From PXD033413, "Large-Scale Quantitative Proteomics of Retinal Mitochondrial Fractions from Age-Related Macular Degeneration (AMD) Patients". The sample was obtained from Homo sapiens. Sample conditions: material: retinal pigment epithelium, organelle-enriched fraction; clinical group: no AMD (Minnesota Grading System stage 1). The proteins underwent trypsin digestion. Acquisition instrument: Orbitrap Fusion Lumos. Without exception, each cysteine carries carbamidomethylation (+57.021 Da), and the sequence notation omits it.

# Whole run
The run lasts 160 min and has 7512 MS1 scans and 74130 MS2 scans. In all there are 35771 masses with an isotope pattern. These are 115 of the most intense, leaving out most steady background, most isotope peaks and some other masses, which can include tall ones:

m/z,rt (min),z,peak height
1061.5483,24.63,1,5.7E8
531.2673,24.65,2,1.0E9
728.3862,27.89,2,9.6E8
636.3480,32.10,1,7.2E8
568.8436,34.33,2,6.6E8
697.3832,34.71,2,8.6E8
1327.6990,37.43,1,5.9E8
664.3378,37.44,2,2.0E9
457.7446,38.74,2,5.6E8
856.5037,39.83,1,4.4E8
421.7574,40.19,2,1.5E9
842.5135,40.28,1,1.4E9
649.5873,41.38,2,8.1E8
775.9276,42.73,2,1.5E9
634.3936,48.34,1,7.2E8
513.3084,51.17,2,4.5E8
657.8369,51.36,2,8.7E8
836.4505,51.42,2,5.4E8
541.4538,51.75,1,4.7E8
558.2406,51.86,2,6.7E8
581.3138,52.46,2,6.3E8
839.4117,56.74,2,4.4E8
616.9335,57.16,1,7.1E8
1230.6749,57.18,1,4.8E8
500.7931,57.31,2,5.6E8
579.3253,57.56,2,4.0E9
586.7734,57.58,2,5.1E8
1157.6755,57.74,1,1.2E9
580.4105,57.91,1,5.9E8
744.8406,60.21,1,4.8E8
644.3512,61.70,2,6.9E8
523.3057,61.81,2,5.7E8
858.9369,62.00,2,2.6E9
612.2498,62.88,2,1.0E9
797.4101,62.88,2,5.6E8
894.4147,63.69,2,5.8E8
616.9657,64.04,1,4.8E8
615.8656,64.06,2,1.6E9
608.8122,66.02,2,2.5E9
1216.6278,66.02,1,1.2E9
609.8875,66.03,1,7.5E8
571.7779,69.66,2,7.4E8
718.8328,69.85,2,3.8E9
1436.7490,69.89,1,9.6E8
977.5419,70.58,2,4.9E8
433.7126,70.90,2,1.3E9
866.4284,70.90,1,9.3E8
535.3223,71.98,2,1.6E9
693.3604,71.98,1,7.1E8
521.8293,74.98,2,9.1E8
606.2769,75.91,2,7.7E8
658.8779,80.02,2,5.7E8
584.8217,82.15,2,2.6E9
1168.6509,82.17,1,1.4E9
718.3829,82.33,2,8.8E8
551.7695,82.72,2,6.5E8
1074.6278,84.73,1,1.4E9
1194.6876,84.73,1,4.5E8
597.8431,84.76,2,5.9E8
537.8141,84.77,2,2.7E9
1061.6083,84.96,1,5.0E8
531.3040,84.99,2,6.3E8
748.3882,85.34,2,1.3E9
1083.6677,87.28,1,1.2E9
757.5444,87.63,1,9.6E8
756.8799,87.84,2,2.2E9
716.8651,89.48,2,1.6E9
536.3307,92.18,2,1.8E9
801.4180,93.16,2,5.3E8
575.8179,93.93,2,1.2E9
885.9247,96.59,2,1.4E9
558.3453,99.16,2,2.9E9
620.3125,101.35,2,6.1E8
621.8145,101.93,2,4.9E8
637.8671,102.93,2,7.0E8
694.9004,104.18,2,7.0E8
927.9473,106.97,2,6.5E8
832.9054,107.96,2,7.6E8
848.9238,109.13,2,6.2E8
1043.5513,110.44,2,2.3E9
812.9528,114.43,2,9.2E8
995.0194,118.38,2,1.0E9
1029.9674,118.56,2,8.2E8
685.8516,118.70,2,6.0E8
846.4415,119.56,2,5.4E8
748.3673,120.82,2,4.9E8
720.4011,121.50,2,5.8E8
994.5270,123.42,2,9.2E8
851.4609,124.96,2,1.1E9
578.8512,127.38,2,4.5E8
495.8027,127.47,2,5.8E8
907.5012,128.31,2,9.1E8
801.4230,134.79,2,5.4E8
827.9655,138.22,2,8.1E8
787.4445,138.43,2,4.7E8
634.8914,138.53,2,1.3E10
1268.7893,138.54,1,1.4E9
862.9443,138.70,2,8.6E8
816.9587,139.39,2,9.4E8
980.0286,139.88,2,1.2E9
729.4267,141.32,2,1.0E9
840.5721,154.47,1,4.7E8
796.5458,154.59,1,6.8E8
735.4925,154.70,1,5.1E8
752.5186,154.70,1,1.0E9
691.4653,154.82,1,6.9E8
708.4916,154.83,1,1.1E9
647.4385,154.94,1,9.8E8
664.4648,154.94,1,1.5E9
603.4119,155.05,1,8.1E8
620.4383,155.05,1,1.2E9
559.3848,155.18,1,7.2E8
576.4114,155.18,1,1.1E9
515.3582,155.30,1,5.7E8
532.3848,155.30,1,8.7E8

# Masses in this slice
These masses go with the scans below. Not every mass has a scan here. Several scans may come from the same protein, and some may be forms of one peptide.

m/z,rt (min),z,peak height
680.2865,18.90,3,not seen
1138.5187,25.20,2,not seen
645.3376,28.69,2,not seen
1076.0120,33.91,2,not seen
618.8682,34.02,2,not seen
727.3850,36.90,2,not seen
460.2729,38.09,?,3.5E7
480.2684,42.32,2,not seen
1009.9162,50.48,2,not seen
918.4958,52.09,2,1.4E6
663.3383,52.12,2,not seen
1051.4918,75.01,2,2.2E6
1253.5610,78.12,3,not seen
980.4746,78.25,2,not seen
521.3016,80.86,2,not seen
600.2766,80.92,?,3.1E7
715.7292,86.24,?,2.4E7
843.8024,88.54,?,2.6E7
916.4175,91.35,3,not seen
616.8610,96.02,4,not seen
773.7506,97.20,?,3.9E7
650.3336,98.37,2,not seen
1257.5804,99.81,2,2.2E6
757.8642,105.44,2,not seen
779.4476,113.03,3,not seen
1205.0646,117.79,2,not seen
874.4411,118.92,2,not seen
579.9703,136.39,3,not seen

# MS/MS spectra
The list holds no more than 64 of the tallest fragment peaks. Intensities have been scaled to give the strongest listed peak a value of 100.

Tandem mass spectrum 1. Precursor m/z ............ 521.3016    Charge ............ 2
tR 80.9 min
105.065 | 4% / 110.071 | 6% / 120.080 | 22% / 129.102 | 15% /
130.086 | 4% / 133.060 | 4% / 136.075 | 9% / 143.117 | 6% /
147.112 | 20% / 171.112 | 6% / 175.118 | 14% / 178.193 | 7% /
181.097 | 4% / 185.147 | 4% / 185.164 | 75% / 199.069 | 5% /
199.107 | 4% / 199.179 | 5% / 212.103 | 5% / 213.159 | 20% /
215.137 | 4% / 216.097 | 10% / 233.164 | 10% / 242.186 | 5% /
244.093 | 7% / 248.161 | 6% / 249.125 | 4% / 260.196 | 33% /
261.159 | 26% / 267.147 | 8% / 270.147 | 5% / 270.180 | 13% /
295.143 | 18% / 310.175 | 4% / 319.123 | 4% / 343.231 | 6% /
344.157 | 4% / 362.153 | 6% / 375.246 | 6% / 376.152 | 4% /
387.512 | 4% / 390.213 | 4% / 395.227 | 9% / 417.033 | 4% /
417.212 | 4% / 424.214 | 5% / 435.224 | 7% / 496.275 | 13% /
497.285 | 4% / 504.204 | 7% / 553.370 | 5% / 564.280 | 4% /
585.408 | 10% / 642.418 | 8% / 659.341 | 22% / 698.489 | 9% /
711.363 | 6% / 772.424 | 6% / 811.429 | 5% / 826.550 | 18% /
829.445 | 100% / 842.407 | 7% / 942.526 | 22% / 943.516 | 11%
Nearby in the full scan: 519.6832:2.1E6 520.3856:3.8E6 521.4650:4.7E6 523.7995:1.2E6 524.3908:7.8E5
Assigned peaks: y1 = 147.112, y2 = 248.161, y3 = 395.227, y4 = 496.275, y5 = 659.341, y6 = 772.424, y7 = 829.445, y8 = 942.526, b2 = 213.159, b3 = 270.180, y1-H2O = 129.102, y1-NH3 = 130.086, y7-H2O = 811.429, a2 = 185.164, a3 = 242.186, int(LG-CO) = 143.117, int(LG) = 171.112, int(TF) = 249.125, int(GIYT) = 435.224, F immonium = 120.080, Y immonium = 136.075
Peptide: VLGIYTFTK
Confidence in the match: 99%
Protein: E3 ubiquitin-protein ligase UBR4 (UBR4, Q5T4S7)
Probably co-isolated: SQQLALLLR/2 at m/z 521.32, with y1 = 175.118, b2 = 216.097, b3 = 344.157, y5 = 585.408, y6 = 698.489, y7 = 826.550

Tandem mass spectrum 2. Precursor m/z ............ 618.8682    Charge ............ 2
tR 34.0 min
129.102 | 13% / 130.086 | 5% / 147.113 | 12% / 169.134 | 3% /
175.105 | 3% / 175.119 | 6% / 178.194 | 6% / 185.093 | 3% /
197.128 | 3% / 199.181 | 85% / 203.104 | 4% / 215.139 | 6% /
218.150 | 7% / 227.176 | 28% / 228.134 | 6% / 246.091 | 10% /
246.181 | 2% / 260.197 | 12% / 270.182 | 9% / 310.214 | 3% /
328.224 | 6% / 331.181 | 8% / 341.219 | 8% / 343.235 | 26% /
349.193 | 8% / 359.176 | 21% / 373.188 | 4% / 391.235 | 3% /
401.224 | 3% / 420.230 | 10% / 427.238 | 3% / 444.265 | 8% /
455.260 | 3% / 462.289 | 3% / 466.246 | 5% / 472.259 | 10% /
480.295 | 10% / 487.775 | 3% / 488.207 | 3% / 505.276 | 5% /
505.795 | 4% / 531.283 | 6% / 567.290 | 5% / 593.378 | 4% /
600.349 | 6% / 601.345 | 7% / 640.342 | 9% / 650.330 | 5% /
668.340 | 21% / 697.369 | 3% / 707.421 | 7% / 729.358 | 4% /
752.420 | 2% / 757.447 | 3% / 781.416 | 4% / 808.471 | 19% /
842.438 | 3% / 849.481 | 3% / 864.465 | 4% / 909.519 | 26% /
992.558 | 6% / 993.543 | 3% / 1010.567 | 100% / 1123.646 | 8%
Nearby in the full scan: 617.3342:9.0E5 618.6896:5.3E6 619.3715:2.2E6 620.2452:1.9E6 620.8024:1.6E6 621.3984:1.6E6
Assigned peaks: y1 = 147.113, y2 = 246.181, y3 = 343.235, y4 = 480.295, y5 = 593.378, y6 = 707.421, y7 = 808.471, y8 = 909.519, y8++ = 455.260, y9 = 1010.567, y10 = 1123.646, b2 = 227.176, b3 = 328.224, b7 = 757.447, y1-H2O = 129.102, y1-NH3 = 130.086, y9-H2O = 992.558, y9-NH3 = 993.543, b3-H2O = 310.214, b9-NH3++ = 487.775, a2 = 199.181, int(PV-CO) = 169.134, int(TT-H2O) = 185.093, int(PV) = 197.128, int(TT) = 203.104, int(IT) = 215.139, int(NL) = 228.134
Peptide: IITTTNLHPVK
Confidence in the match: 99%
Protein: Ankyrin repeat and MYND domain-containing protein 2 (ANKMY2, Q8IV38)

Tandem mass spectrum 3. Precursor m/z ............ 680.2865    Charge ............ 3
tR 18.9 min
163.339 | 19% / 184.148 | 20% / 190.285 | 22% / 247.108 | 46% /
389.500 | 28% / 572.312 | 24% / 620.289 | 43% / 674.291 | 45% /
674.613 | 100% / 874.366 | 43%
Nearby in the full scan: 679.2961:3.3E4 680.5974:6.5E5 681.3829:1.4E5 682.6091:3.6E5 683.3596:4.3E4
Assigned peaks: y6 = 620.289, y16++ = 874.366, precursor-H2O+++ = 674.291, precursor-NH3+++ = 674.613
Peptide: QYDEDGHTSEEKEGDATK
Confidence in the match: 60%
Protein: Kinesin light chain 4 (KLC4, Q9NSK0), if the peptide is right

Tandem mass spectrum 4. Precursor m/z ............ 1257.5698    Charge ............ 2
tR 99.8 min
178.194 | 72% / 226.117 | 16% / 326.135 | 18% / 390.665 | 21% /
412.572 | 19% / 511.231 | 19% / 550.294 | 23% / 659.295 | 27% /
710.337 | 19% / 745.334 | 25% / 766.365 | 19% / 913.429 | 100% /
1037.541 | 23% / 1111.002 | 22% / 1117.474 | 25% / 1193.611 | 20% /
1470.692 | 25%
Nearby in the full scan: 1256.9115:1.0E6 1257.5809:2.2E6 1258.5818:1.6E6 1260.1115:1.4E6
Assigned peaks: y7 = 745.334, y9 = 913.429, b10 = 1117.474, int(PAG) = 226.117
Peptide: ESLESEAELEGLQDAPAGPQVSEE
Confidence in the match: 60%
Protein: Ankyrin repeat and MYND domain-containing protein 2 (ANKMY2, Q8IV38), if the peptide is right

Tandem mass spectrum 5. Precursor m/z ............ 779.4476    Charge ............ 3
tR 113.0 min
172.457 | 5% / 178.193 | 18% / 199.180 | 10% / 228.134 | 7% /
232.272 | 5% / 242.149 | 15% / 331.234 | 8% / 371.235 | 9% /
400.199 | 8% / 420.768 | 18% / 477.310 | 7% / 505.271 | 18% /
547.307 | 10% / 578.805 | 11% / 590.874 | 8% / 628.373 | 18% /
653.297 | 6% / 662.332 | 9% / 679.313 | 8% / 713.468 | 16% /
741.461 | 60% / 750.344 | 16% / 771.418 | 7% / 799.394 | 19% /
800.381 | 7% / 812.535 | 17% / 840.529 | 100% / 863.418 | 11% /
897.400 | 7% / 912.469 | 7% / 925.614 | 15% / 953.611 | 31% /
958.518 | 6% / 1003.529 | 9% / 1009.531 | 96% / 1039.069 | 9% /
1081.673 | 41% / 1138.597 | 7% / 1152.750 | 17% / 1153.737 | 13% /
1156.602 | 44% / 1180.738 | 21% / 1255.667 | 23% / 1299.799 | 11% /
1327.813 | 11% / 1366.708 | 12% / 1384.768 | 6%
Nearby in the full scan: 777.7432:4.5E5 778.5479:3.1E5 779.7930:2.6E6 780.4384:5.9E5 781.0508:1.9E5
Assigned peaks: y3 = 331.234, y5 = 547.307, y6 = 662.332, y7 = 799.394, y7++ = 400.199, y8 = 912.469, y9 = 1009.531, y9++ = 505.271, y10 = 1156.602, y10++ = 578.805, y11 = 1255.667, b6 = 628.373, b7 = 741.461, b7++ = 371.235, b8 = 840.529, b8++ = 420.768, b9 = 953.611, b9++ = 477.310, b10 = 1081.673, b11 = 1180.738, b11++ = 590.874, b12 = 1327.813, b19++ = 1039.069, y10-H2O = 1138.597, y12-NH3 = 1366.708, a7 = 713.468, a8 = 812.535, a9 = 925.614, a11 = 1152.750, int(QV) = 228.134, int(IQ) = 242.149
Peptide: RLLTSGIVIQVFPLHDSEALK
Confidence in the match: 99%
Protein: Anoctamin-10 (ANO10, Q9NW15)

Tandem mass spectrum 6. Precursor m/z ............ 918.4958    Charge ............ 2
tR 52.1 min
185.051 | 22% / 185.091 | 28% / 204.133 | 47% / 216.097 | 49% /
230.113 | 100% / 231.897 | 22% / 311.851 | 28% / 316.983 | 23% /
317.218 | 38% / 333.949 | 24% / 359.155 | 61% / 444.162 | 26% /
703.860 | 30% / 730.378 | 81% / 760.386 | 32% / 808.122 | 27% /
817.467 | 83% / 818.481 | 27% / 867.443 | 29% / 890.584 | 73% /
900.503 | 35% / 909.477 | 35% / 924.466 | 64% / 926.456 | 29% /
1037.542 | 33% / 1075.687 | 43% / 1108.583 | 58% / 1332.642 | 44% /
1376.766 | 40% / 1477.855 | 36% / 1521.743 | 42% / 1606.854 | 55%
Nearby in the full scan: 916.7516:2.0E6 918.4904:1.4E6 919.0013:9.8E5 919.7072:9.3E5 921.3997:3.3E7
Assigned peaks: y2 = 204.133, y3 = 317.218, y8 = 890.584, y10 = 1075.687, y13 = 1376.766, y14 = 1477.855, y15 = 1606.854, b2 = 230.113, b3 = 359.155, b13++ = 703.860, b14++ = 760.386, precursor-H2O++ = 909.477
Peptide: TQETGDEGKPLHLLIGK
Confidence in the match: 99%
Protein: A-kinase anchor protein 9 (AKAP9, Q99996)

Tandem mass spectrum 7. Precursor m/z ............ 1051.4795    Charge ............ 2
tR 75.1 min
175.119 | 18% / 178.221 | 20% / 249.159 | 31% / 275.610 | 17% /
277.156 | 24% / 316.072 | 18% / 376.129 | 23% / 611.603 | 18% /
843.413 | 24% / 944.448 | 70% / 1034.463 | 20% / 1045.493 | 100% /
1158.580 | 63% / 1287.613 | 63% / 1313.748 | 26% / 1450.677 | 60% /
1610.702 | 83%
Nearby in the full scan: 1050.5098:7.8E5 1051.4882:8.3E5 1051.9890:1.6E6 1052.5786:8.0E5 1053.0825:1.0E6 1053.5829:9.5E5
Assigned peaks: y1 = 175.119, y6 = 843.413, y7 = 944.448, y8 = 1045.493, y9 = 1158.580, y10 = 1287.613, y11 = 1450.677, y12 = 1610.702, b2 = 277.156, a2 = 249.159, int(SQC) = 376.129
Peptide: LYSQCYELTTNEYVYR
Confidence in the match: 99%
Protein: Glucosidase 2 subunit beta (PRKCSH, P14314)

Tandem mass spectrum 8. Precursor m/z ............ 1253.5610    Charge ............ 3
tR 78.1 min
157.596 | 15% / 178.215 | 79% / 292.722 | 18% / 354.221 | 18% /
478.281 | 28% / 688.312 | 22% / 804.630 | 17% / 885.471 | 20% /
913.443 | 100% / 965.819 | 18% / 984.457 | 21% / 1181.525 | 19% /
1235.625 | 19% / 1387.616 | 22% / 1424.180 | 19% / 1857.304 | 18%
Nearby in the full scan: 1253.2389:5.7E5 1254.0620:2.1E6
Assigned peaks: y6 = 688.312, y9 = 913.443, y10 = 984.457, b26++ = 1387.616
Peptide: DSNPEDSGEGKKESLESEAELEGLQDAPAGPQVSEE isolated at M+1
Confidence in the match: 60%
Protein: Ankyrin repeat and MYND domain-containing protein 2 (ANKMY2, Q8IV38), if the peptide is right

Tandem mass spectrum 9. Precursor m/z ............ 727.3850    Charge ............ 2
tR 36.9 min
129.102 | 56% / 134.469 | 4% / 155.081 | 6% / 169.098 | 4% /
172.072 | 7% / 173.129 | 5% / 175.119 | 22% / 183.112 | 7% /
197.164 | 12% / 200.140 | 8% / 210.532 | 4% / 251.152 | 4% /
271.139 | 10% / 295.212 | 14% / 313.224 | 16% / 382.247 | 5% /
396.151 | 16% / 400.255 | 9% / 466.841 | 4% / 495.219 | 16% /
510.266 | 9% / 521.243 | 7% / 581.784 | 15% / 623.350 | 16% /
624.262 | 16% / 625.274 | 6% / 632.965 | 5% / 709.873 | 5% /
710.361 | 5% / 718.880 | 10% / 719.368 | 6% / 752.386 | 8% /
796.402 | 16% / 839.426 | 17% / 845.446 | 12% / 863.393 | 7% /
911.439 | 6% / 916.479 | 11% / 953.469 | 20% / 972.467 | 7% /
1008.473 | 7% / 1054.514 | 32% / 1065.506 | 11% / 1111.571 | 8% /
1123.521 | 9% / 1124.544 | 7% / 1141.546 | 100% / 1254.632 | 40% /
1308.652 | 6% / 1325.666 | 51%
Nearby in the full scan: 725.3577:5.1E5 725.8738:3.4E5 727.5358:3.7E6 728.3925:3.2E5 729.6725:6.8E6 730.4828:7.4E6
Assigned peaks: y1 = 175.119, y4 = 510.266, y5 = 623.350, y6 = 752.386, y7 = 839.426, y8 = 953.469, y9 = 1054.514, y10 = 1141.546, y11 = 1254.632, y12 = 1325.666, b2 = 200.140, b3 = 313.224, b4 = 400.255, y12-NH3 = 1308.652, b2-NH3 = 183.112, b3-H2O = 295.212, b4-H2O = 382.247
Peptide: KAISTNSELSTFR
Confidence in the match: 99%
Protein: Collectin-12 (COLEC12, Q5KU26)

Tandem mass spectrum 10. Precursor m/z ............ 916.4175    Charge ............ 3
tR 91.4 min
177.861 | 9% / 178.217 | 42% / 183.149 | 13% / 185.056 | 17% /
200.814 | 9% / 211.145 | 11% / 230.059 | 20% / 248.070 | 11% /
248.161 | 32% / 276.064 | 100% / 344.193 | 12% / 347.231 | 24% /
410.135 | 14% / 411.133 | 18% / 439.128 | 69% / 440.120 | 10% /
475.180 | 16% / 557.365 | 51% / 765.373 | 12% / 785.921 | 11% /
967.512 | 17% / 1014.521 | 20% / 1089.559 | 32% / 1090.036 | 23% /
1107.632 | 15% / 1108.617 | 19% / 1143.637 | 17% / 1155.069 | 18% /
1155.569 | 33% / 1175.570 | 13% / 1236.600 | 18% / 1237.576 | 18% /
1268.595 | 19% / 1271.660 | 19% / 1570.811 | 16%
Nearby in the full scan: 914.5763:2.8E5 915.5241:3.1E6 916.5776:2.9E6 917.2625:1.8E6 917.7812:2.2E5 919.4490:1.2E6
Assigned peaks: y2 = 248.161, y3 = 347.231, y5 = 557.365, y14++ = 785.921, y17++ = 967.512, y19++ = 1089.559, y20++ = 1155.069, y21++ = 1236.600, b2 = 276.064, b3 = 439.128, a2 = 248.070, a3 = 411.133, int(PI-CO) = 183.149, int(PI) = 211.145, y20++ M+1 = 1155.569
Peptide: CDYMDEVTYGELEKEEAQPIVTK
Confidence in the match: 90%
Protein: Heterogeneous nuclear ribonucleoprotein U-like protein 2 (HNRNPUL2, Q1KMD3)

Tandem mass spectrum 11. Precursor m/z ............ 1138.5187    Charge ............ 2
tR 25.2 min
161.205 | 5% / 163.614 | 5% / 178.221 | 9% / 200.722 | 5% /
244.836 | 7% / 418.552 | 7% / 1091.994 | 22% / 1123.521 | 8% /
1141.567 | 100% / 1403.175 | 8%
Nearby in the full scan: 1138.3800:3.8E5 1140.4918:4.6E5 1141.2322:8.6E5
Assigned peaks: y9 = 1141.567, y9-H2O = 1123.521
Peptide: HQEFDNHINSYDHAHKQR
Confidence in the match: 60%
Protein: Zinc finger protein 804A (ZNF804A, Q7Z570) (or a close relative), if the peptide is right

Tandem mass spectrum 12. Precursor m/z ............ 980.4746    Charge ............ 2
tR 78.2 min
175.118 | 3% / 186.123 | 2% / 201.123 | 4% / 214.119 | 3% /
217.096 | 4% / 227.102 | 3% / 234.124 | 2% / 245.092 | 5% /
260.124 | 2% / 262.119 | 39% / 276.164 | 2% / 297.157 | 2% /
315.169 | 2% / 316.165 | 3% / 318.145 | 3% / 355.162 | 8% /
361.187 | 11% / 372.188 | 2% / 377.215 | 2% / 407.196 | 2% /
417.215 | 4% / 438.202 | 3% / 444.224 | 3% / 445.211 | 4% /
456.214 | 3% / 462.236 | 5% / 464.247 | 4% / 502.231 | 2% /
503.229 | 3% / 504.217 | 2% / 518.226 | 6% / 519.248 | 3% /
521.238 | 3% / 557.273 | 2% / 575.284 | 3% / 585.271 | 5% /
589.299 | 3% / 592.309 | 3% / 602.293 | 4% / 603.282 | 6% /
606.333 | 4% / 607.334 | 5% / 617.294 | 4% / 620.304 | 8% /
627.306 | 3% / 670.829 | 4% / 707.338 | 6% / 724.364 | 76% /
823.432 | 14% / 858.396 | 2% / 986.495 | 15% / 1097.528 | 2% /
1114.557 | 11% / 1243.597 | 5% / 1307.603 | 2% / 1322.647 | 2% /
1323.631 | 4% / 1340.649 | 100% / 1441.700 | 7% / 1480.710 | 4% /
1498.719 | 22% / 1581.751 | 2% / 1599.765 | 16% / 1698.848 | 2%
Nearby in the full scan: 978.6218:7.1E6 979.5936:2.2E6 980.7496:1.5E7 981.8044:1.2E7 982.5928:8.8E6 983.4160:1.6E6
Assigned peaks: y1 = 175.118, y2 = 276.164, y3 = 377.215, y4 = 464.247, y5 = 627.306, y6 = 724.364, y7 = 823.432, y8 = 986.495, y9 = 1114.557, y10 = 1243.597, y11 = 1340.649, y11++ = 670.829, y12 = 1441.700, y13 = 1498.719, y14 = 1599.765, y15 = 1698.848, b2 = 262.119, b3 = 361.187, b4 = 462.236, b6 = 620.304, y6-NH3 = 707.338, y9-NH3 = 1097.528, y11-H2O = 1322.647, y11-NH3 = 1323.631, y13-H2O = 1480.710, y14-H2O = 1581.751, b2-NH3 = 245.092, b4-H2O = 444.224, b4-NH3 = 445.211, b5-NH3 = 502.231, b6-H2O = 602.293, b6-NH3 = 603.282, a2 = 234.124, a6 = 592.309, int(NV-CO) = 186.123, int(VT) = 201.123, int(NV) = 214.119, int(PE) = 227.102, int(TGT) = 260.124, int(NVT-H2O) = 297.157, int(NVT) = 315.169, int(PEQ) = 355.162, int(NVTG) = 372.188, int(PEQY) = 518.226, int(PEQYV) = 617.294
Peptide: FNVTGTPEQYVPYSTTR
Confidence in the match: 99%
Protein: NADH dehydrogenase [ubiquinone] 1 alpha subcomplex subunit 12 (NDUFA12, Q9UI09)

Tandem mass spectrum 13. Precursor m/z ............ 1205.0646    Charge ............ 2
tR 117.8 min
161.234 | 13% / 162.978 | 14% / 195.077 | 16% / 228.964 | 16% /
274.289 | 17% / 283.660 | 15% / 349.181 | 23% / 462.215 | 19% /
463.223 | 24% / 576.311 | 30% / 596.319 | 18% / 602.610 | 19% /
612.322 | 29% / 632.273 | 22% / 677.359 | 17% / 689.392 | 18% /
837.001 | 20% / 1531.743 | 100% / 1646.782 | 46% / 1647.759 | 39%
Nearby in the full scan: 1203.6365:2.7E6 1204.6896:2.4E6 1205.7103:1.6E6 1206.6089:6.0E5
Assigned peaks: y3 = 349.181, y5 = 576.311, y6 = 689.392, y13 = 1531.743, y14 = 1646.782, b7-H2O = 632.273
Peptide: SGFAGTEIDPENEELMLNISSR
Confidence in the match: 60%
Protein: A-kinase anchor protein 9 (AKAP9, Q99996), if the peptide is right

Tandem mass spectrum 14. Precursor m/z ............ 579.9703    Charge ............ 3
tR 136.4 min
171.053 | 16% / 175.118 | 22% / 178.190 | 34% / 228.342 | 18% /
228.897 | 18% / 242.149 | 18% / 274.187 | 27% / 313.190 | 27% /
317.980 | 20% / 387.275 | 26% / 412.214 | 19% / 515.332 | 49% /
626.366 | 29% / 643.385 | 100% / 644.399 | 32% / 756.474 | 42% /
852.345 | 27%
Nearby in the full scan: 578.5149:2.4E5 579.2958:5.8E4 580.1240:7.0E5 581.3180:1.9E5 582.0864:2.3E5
Assigned peaks: y1 = 175.118, y2 = 274.187, y3 = 387.275, y4 = 515.332, y5 = 643.385, y6 = 756.474, y5-NH3 = 626.366, int(LQ) = 242.149
Peptide: FPYCEATLLQQLVR
Confidence in the match: 90%
Protein: Ankyrin repeat and MYND domain-containing protein 2 (ANKMY2, Q8IV38)

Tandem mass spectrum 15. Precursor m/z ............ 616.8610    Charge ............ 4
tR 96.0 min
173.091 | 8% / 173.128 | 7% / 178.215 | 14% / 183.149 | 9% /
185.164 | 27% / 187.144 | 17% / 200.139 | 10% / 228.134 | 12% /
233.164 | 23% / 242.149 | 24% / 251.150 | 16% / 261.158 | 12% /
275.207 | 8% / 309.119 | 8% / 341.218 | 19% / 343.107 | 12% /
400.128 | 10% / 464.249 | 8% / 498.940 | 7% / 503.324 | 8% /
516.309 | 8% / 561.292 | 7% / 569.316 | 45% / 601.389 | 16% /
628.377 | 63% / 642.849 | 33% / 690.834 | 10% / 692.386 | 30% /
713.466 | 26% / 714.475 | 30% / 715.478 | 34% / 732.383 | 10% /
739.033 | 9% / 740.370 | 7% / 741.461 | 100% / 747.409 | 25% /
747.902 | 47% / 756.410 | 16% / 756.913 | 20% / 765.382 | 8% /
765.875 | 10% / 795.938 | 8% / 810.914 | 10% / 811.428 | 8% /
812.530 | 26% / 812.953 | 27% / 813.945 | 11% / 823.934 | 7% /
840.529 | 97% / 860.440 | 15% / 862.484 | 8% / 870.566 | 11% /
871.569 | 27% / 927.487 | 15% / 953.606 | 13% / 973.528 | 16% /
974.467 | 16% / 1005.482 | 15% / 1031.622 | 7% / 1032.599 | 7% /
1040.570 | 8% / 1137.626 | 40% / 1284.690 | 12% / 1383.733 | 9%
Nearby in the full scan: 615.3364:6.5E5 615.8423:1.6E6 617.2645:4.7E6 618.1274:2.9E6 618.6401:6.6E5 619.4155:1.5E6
Relative to scan 5, the neutral mass is about 128.09 Da heavier. Shared peaks include scan 5's b6, b7, b8 and b9. Moved by the same mass, divided by the ion's charge: scan 5's y7 to 927.487 (y8 here), y7++ to 464.249 (y8++ here), y8 to 1040.570 (y9 here), y9 to 1137.626 (y10 here), y9++ to 569.316 (y10++ here).
Assigned peaks: y2 = 275.207, y8 = 927.487, y8++ = 464.249, y9 = 1040.570, y10 = 1137.626, y10++ = 569.316, y11 = 1284.690, y11++ = 642.849, y12++ = 692.386, y13++ = 756.410, y14++ = 812.953, y15++ = 862.484, b6 = 628.377, b7 = 741.461, b8 = 840.529, b9 = 953.606, y13-H2O++ = 747.409, y13-NH3++ = 747.902, a7 = 713.466, a8 = 812.530, int(QV-CO) = 200.139, int(QV) = 228.134, int(IQ) = 242.149, int(LH) = 251.150, int(VIQ) = 341.218, y13++ M+1 = 756.913
Peptide: RLLTSGIVIQVFPLHDSEALKK
Confidence in the match: 90%
Protein: Anoctamin-10 (ANO10, Q9NW15)

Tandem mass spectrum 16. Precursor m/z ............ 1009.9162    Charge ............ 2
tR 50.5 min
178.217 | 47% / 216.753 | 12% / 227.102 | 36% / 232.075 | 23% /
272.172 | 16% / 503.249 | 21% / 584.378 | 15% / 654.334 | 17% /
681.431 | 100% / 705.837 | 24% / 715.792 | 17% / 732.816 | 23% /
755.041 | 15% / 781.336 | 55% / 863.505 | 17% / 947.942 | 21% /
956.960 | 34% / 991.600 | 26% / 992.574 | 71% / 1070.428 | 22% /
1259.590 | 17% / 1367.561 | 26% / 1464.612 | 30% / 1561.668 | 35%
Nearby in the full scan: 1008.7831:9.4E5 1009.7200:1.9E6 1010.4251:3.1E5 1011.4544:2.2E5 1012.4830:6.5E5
Assigned peaks: y9 = 1070.428, y12 = 1367.561, y13 = 1464.612, y13++ = 732.816, y14 = 1561.668, y14++ = 781.336, b2 = 232.075
Peptide: ACPEPPPEAPTEDDHDEL
Confidence in the match: 90%
Protein: Glucosidase 2 subunit beta (PRKCSH, P14314)

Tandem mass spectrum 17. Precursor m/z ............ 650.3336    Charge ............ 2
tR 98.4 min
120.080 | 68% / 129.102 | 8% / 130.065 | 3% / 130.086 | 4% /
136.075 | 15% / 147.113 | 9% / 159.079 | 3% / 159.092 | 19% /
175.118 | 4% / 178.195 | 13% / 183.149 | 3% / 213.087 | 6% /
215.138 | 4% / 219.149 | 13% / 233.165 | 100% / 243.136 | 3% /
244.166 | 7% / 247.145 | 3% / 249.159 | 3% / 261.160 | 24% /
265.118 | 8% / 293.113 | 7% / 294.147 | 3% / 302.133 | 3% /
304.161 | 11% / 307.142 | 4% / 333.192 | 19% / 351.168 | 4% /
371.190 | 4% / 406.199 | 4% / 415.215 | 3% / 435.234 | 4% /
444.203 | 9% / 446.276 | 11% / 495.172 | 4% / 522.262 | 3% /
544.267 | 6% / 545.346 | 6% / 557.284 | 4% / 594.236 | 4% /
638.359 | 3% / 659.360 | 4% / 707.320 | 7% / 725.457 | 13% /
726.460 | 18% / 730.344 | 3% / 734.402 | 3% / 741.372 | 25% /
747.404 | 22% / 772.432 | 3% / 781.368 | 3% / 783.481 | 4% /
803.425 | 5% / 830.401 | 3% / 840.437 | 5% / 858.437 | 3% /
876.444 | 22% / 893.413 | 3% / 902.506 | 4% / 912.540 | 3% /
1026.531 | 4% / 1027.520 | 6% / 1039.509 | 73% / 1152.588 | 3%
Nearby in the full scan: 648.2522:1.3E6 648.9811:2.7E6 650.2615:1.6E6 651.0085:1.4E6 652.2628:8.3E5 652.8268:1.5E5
Assigned peaks: y1 = 147.113, y2 = 333.192, y3 = 446.276, y4 = 545.346, y6 = 747.404, y7 = 876.444, y8 = 1039.509, y9 = 1152.588, b2 = 261.160, y1-H2O = 129.102, y1-NH3 = 130.086, y7-H2O = 858.437, a2 = 233.165, int(YE-CO) = 265.118, int(YE) = 293.113, int(SDV) = 302.133, int(IYE) = 406.199, int(YESD) = 495.172, F immonium = 120.080, Y immonium = 136.075, W immonium = 159.092
Peptide: FIYESDVLWK
Confidence in the match: 99%
Protein: Nicotinamide/nicotinic acid mononucleotide adenylyltransferase 1 (NMNAT1, Q9HAN9)

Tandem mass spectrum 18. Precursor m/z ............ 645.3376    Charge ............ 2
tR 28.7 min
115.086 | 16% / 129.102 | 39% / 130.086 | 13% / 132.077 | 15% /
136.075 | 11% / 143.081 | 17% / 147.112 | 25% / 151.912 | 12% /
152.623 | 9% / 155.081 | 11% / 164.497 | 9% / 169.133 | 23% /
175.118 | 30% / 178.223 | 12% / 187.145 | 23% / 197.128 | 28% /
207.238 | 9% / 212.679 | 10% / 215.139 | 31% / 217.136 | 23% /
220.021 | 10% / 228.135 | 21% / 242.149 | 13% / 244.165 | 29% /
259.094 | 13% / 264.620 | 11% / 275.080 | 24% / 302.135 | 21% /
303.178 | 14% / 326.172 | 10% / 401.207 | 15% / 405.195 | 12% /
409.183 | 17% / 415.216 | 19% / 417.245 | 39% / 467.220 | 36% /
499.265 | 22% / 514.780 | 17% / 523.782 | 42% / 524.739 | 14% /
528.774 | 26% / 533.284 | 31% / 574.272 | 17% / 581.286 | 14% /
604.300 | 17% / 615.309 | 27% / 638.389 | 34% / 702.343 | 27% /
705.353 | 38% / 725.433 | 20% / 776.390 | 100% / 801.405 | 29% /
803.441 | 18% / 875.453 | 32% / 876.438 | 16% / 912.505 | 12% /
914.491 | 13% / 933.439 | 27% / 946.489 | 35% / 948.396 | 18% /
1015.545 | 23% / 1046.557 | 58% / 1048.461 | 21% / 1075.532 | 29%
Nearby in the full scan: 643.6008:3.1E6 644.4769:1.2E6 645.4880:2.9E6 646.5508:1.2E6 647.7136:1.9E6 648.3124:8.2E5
Assigned peaks: y1 = 175.118, y2 = 303.178, y5 = 604.300, y6 = 705.353, y7 = 776.390, y8 = 875.453, y9 = 946.489, y10 = 1075.532, b2 = 215.139, b4 = 415.216, b2-H2O = 197.128, b3-H2O = 326.172, a2 = 187.145, int(AVA) = 242.149, int(TEA) = 302.135
Peptide: ITEAVATATEQR
Confidence in the match: 99%
Protein: Protein CASP (CUX1, Q13948)

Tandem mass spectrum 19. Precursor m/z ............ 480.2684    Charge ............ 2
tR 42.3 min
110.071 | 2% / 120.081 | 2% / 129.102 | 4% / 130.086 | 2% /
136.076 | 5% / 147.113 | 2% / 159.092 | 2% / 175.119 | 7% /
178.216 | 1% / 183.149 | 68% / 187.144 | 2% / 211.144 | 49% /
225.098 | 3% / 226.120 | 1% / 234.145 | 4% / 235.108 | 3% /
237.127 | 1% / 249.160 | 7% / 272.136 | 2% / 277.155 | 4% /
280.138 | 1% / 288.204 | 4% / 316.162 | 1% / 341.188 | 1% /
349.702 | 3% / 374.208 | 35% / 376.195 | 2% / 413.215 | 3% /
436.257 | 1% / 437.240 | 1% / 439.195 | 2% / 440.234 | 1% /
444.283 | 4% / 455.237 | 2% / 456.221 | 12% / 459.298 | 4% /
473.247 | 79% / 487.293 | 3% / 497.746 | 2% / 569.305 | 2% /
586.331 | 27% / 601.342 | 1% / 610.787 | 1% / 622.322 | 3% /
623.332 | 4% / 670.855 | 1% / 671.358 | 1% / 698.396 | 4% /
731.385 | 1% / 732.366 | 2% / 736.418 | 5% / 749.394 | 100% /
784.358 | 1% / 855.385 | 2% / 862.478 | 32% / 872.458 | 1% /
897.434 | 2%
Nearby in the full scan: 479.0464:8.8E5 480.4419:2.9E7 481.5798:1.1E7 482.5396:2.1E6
Assigned peaks: y1 = 175.119, y3 = 376.195, y4 = 473.247, y4++ = 237.127, y5 = 586.331, y6 = 749.394, y7 = 862.478, b2 = 211.144, b3 = 374.208, b4 = 487.293, y2-NH3 = 272.136, y4-H2O = 455.237, y4-NH3 = 456.221, y5-NH3 = 569.305, y6-H2O = 731.385, y6-NH3 = 732.366, a2 = 183.149, a4 = 459.298, int(LY-CO) = 249.160, int(LY) = 277.155, Y immonium = 136.076
Peptide: PLYIPSNR
Confidence in the match: 99%
Protein: Glucosidase 2 subunit beta (PRKCSH, P14314)

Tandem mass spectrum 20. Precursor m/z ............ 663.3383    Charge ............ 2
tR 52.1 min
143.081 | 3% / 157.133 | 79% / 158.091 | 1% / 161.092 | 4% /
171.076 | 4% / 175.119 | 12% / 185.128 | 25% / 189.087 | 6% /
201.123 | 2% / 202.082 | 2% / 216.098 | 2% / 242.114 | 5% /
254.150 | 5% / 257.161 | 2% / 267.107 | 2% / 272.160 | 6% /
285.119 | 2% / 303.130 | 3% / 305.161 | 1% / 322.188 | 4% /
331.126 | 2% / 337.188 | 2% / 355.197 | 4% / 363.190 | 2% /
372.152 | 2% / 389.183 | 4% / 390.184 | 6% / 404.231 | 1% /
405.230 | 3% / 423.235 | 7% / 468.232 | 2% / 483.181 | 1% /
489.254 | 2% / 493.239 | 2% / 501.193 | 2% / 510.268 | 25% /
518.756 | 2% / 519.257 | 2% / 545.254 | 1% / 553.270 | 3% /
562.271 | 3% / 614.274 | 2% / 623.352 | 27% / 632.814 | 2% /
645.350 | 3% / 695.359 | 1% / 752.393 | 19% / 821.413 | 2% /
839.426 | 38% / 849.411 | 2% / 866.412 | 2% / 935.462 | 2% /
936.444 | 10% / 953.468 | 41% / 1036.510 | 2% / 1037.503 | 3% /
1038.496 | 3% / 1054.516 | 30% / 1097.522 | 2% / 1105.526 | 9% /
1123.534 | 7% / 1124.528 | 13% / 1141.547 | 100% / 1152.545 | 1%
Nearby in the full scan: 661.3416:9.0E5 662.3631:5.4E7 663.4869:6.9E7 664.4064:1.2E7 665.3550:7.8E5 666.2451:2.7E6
Compared with scan 9, the neutral mass is about 128.09 Da lighter. Shared peaks include that scan's y1, y4, y5, y6, y7, y8, y9 and y10. Shifted by that mass: scan 9's b3 to 185.128 (b2 here), b4 to 272.160 (b3 here).
Assigned peaks: y1 = 175.119, y2 = 322.188, y3 = 423.235, y4 = 510.268, y5 = 623.352, y6 = 752.393, y7 = 839.426, y8 = 953.468, y9 = 1054.516, y10 = 1141.547, b2 = 185.128, b3 = 272.160, y1-NH3 = 158.091, y2-NH3 = 305.161, y4-NH3 = 493.239, y7-H2O = 821.413, y8-H2O = 935.462, y8-NH3 = 936.444, y8-H2O++ = 468.232, y9-H2O = 1036.510, y9-H2O++ = 518.756, y10-H2O = 1123.534, y10-NH3 = 1124.528, y10-H2O++ = 562.271, b3-H2O = 254.150, b4-H2O = 355.197, a2 = 157.133, int(ST-CO) = 161.092, int(ST-H2O) = 171.076, int(ST) = 189.087, int(IS) = 201.123, int(NS) = 202.082, int(TN) = 216.098, int(STN-H2O) = 285.119, int(STN) = 303.130, int(NSE) = 331.126, y9-H2O++ M+1 = 519.257
Peptide: AISTNSELSTFR
Confidence in the match: 99%
Protein: Collectin-12 (COLEC12, Q5KU26)

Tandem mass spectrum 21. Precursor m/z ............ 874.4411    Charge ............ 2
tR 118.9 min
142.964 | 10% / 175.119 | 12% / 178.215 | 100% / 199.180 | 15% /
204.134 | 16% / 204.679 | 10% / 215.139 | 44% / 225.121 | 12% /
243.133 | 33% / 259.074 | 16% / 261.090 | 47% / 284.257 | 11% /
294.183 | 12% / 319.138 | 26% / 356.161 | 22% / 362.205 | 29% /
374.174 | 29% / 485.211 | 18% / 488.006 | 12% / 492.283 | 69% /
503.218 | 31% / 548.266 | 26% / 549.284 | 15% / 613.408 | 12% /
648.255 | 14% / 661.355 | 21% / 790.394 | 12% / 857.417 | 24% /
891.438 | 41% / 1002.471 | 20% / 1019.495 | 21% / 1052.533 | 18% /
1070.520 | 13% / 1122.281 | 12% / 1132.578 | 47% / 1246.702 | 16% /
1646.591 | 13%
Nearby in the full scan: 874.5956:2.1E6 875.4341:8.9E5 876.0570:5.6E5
Assigned peaks: y2 = 204.134, y4 = 362.205, y6 = 548.266, y7 = 661.355, y8 = 790.394, y9 = 891.438, y10 = 1019.495, y11 = 1132.578, b2 = 243.133, b3 = 374.174, b4 = 503.218, y10-NH3 = 1002.471, b2-H2O = 225.121, b3-H2O = 356.161, b4-H2O = 485.211, b9-NH3 = 1070.520, a2 = 215.139, int(ME) = 261.090
Peptide: EIMEILQTELGESAGK
Confidence in the match: 99%
Protein: GRIP and coiled-coil domain-containing protein 2 (GCC2, Q8IWJ2)

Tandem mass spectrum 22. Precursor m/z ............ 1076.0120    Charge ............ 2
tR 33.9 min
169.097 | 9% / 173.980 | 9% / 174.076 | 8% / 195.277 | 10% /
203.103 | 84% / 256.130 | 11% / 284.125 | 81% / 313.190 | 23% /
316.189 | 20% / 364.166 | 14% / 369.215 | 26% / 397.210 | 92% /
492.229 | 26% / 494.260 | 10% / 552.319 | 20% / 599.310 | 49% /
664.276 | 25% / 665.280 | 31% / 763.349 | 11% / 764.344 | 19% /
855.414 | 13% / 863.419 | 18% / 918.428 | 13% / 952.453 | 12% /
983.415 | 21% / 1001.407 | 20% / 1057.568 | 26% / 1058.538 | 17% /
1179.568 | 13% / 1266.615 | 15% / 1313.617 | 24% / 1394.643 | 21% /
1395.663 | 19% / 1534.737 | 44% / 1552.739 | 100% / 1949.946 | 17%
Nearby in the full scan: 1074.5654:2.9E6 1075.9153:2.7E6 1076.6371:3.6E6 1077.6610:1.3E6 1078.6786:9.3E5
Assigned peaks: y2 = 203.103, y3 = 316.189, y6 = 599.310, b2 = 169.097, b6 = 552.319, b12 = 1179.568, b13 = 1266.615, b14 = 1394.643, b16 = 1552.739, b19++ = 918.428, y17-H2O++ = 855.414, b16-H2O = 1534.737, int(APS) = 256.130, int(PGE) = 284.125, int(PSK) = 313.190, int(PGEL) = 397.210, int(PGELP) = 494.260
Peptide: APAPSKPGESQESQGTPGELPS
Confidence in the match: 90%
Protein: G-protein coupled receptor 157 (GPR157, Q5UAW9)

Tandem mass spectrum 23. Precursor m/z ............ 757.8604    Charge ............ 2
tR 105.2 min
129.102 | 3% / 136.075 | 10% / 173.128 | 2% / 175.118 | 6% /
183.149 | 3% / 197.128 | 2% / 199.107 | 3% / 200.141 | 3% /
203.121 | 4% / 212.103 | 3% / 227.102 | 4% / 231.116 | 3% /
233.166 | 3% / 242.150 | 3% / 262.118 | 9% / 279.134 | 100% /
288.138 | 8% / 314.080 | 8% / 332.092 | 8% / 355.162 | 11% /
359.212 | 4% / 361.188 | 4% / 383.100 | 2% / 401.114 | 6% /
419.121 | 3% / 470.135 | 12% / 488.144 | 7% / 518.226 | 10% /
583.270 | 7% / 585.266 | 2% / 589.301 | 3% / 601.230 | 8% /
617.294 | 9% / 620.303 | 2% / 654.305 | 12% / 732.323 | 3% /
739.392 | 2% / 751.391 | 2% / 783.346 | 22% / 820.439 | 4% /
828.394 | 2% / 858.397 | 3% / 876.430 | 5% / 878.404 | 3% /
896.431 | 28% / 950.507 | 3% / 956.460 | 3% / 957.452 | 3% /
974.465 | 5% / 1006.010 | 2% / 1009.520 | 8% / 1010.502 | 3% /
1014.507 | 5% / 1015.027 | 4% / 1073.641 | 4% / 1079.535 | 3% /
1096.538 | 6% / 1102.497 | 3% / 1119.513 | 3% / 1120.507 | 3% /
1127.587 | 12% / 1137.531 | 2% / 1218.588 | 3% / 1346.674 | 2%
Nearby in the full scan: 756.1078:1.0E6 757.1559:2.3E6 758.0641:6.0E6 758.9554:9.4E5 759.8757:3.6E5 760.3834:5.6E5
Against scan 12, this peptide measures about 445.23 Da lighter. The peaks in common include scan 12's b2, b3 and b6. Moved by the same mass: scan 12's y6 to 279.134 (y2 here).
Assigned peaks: y2 = 279.134, b2 = 262.118, b3 = 361.188, b6 = 620.303, b9 = 974.465, b10 = 1137.531, b8-H2O = 828.394, b10-H2O = 1119.513, b10-NH3 = 1120.507, b11-H2O = 1218.588, int(PEQ) = 355.162, int(PEQY) = 518.226, int(PEQYV) = 617.294, Y immonium = 136.075
Peptide: FNVTGTPEQYVPY
Confidence in the match: 99%
Protein: NADH dehydrogenase [ubiquinone] 1 alpha subcomplex subunit 12 (NDUFA12, Q9UI09)

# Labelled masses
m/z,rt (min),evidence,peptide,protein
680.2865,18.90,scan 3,QYDEDGHTSEEKEGDATK (uncertain),"KLC4, if the peptide is right"
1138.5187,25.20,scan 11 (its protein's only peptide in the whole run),HQEFDNHINSYDHAHKQR (uncertain),"ZNF804A (or a close relative), if the peptide is right (rests on one peptide)"
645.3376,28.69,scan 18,ITEAVATATEQR,CUX1
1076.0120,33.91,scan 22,APAPSKPGESQESQGTPGELPS,GPR157
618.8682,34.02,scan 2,IITTTNLHPVK,ANKMY2
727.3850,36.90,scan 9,KAISTNSELSTFR,COLEC12
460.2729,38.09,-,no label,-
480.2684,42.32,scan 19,PLYIPSNR,PRKCSH
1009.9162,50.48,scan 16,ACPEPPPEAPTEDDHDEL,PRKCSH
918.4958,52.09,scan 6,TQETGDEGKPLHLLIGK,AKAP9
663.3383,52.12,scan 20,AISTNSELSTFR,COLEC12
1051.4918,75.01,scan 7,LYSQCYELTTNEYVYR,PRKCSH
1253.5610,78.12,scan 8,DSNPEDSGEGKKESLESEAELEGLQDAPAGPQVSEE isolated at M+1 (uncertain),"ANKMY2, if the peptide is right"
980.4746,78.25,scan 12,FNVTGTPEQYVPYSTTR,NDUFA12
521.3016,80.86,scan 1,VLGIYTFTK,UBR4
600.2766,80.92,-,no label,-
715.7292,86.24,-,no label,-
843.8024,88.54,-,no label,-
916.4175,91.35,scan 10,CDYMDEVTYGELEKEEAQPIVTK,HNRNPUL2
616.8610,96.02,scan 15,RLLTSGIVIQVFPLHDSEALKK,ANO10
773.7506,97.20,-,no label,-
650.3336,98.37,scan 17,FIYESDVLWK,NMNAT1
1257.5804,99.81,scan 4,ESLESEAELEGLQDAPAGPQVSEE (uncertain),"ANKMY2, if the peptide is right"
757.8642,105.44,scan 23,FNVTGTPEQYVPY,NDUFA12
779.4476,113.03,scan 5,RLLTSGIVIQVFPLHDSEALK,ANO10
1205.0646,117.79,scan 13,SGFAGTEIDPENEELMLNISSR (uncertain),"AKAP9, if the peptide is right"
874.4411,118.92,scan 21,EIMEILQTELGESAGK,GCC2
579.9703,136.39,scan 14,FPYCEATLLQQLVR,ANKMY2

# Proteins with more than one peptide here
- Scans 2 and 14: 2 peptides of Ankyrin repeat and MYND domain-containing protein 2 (ANKMY2, Q8IV38). These scans cover residues 167-177 and 274-287 of its 441 residues. Scans 4 and 8 may belong here too.
- Scans 5 and 15: 2 peptides of Anoctamin-10 (ANO10, Q9NW15). These scans cover residues 160-181 of its 660 residues.
- Scans 7, 16 and 19: 3 peptides of Glucosidase 2 subunit beta (PRKCSH, P14314). These scans cover residues 84-91, 411-426 and 511-528 of its 528 residues.
- Scans 9 and 20: 2 peptides of Collectin-12 (COLEC12, Q5KU26). These scans cover residues 100-112 of its 742 residues.
- Scans 12 and 23: 2 peptides of NADH dehydrogenase [ubiquinone] 1 alpha subcomplex subunit 12 (NDUFA12, Q9UI09). These scans cover residues 115-131 of its 145 residues.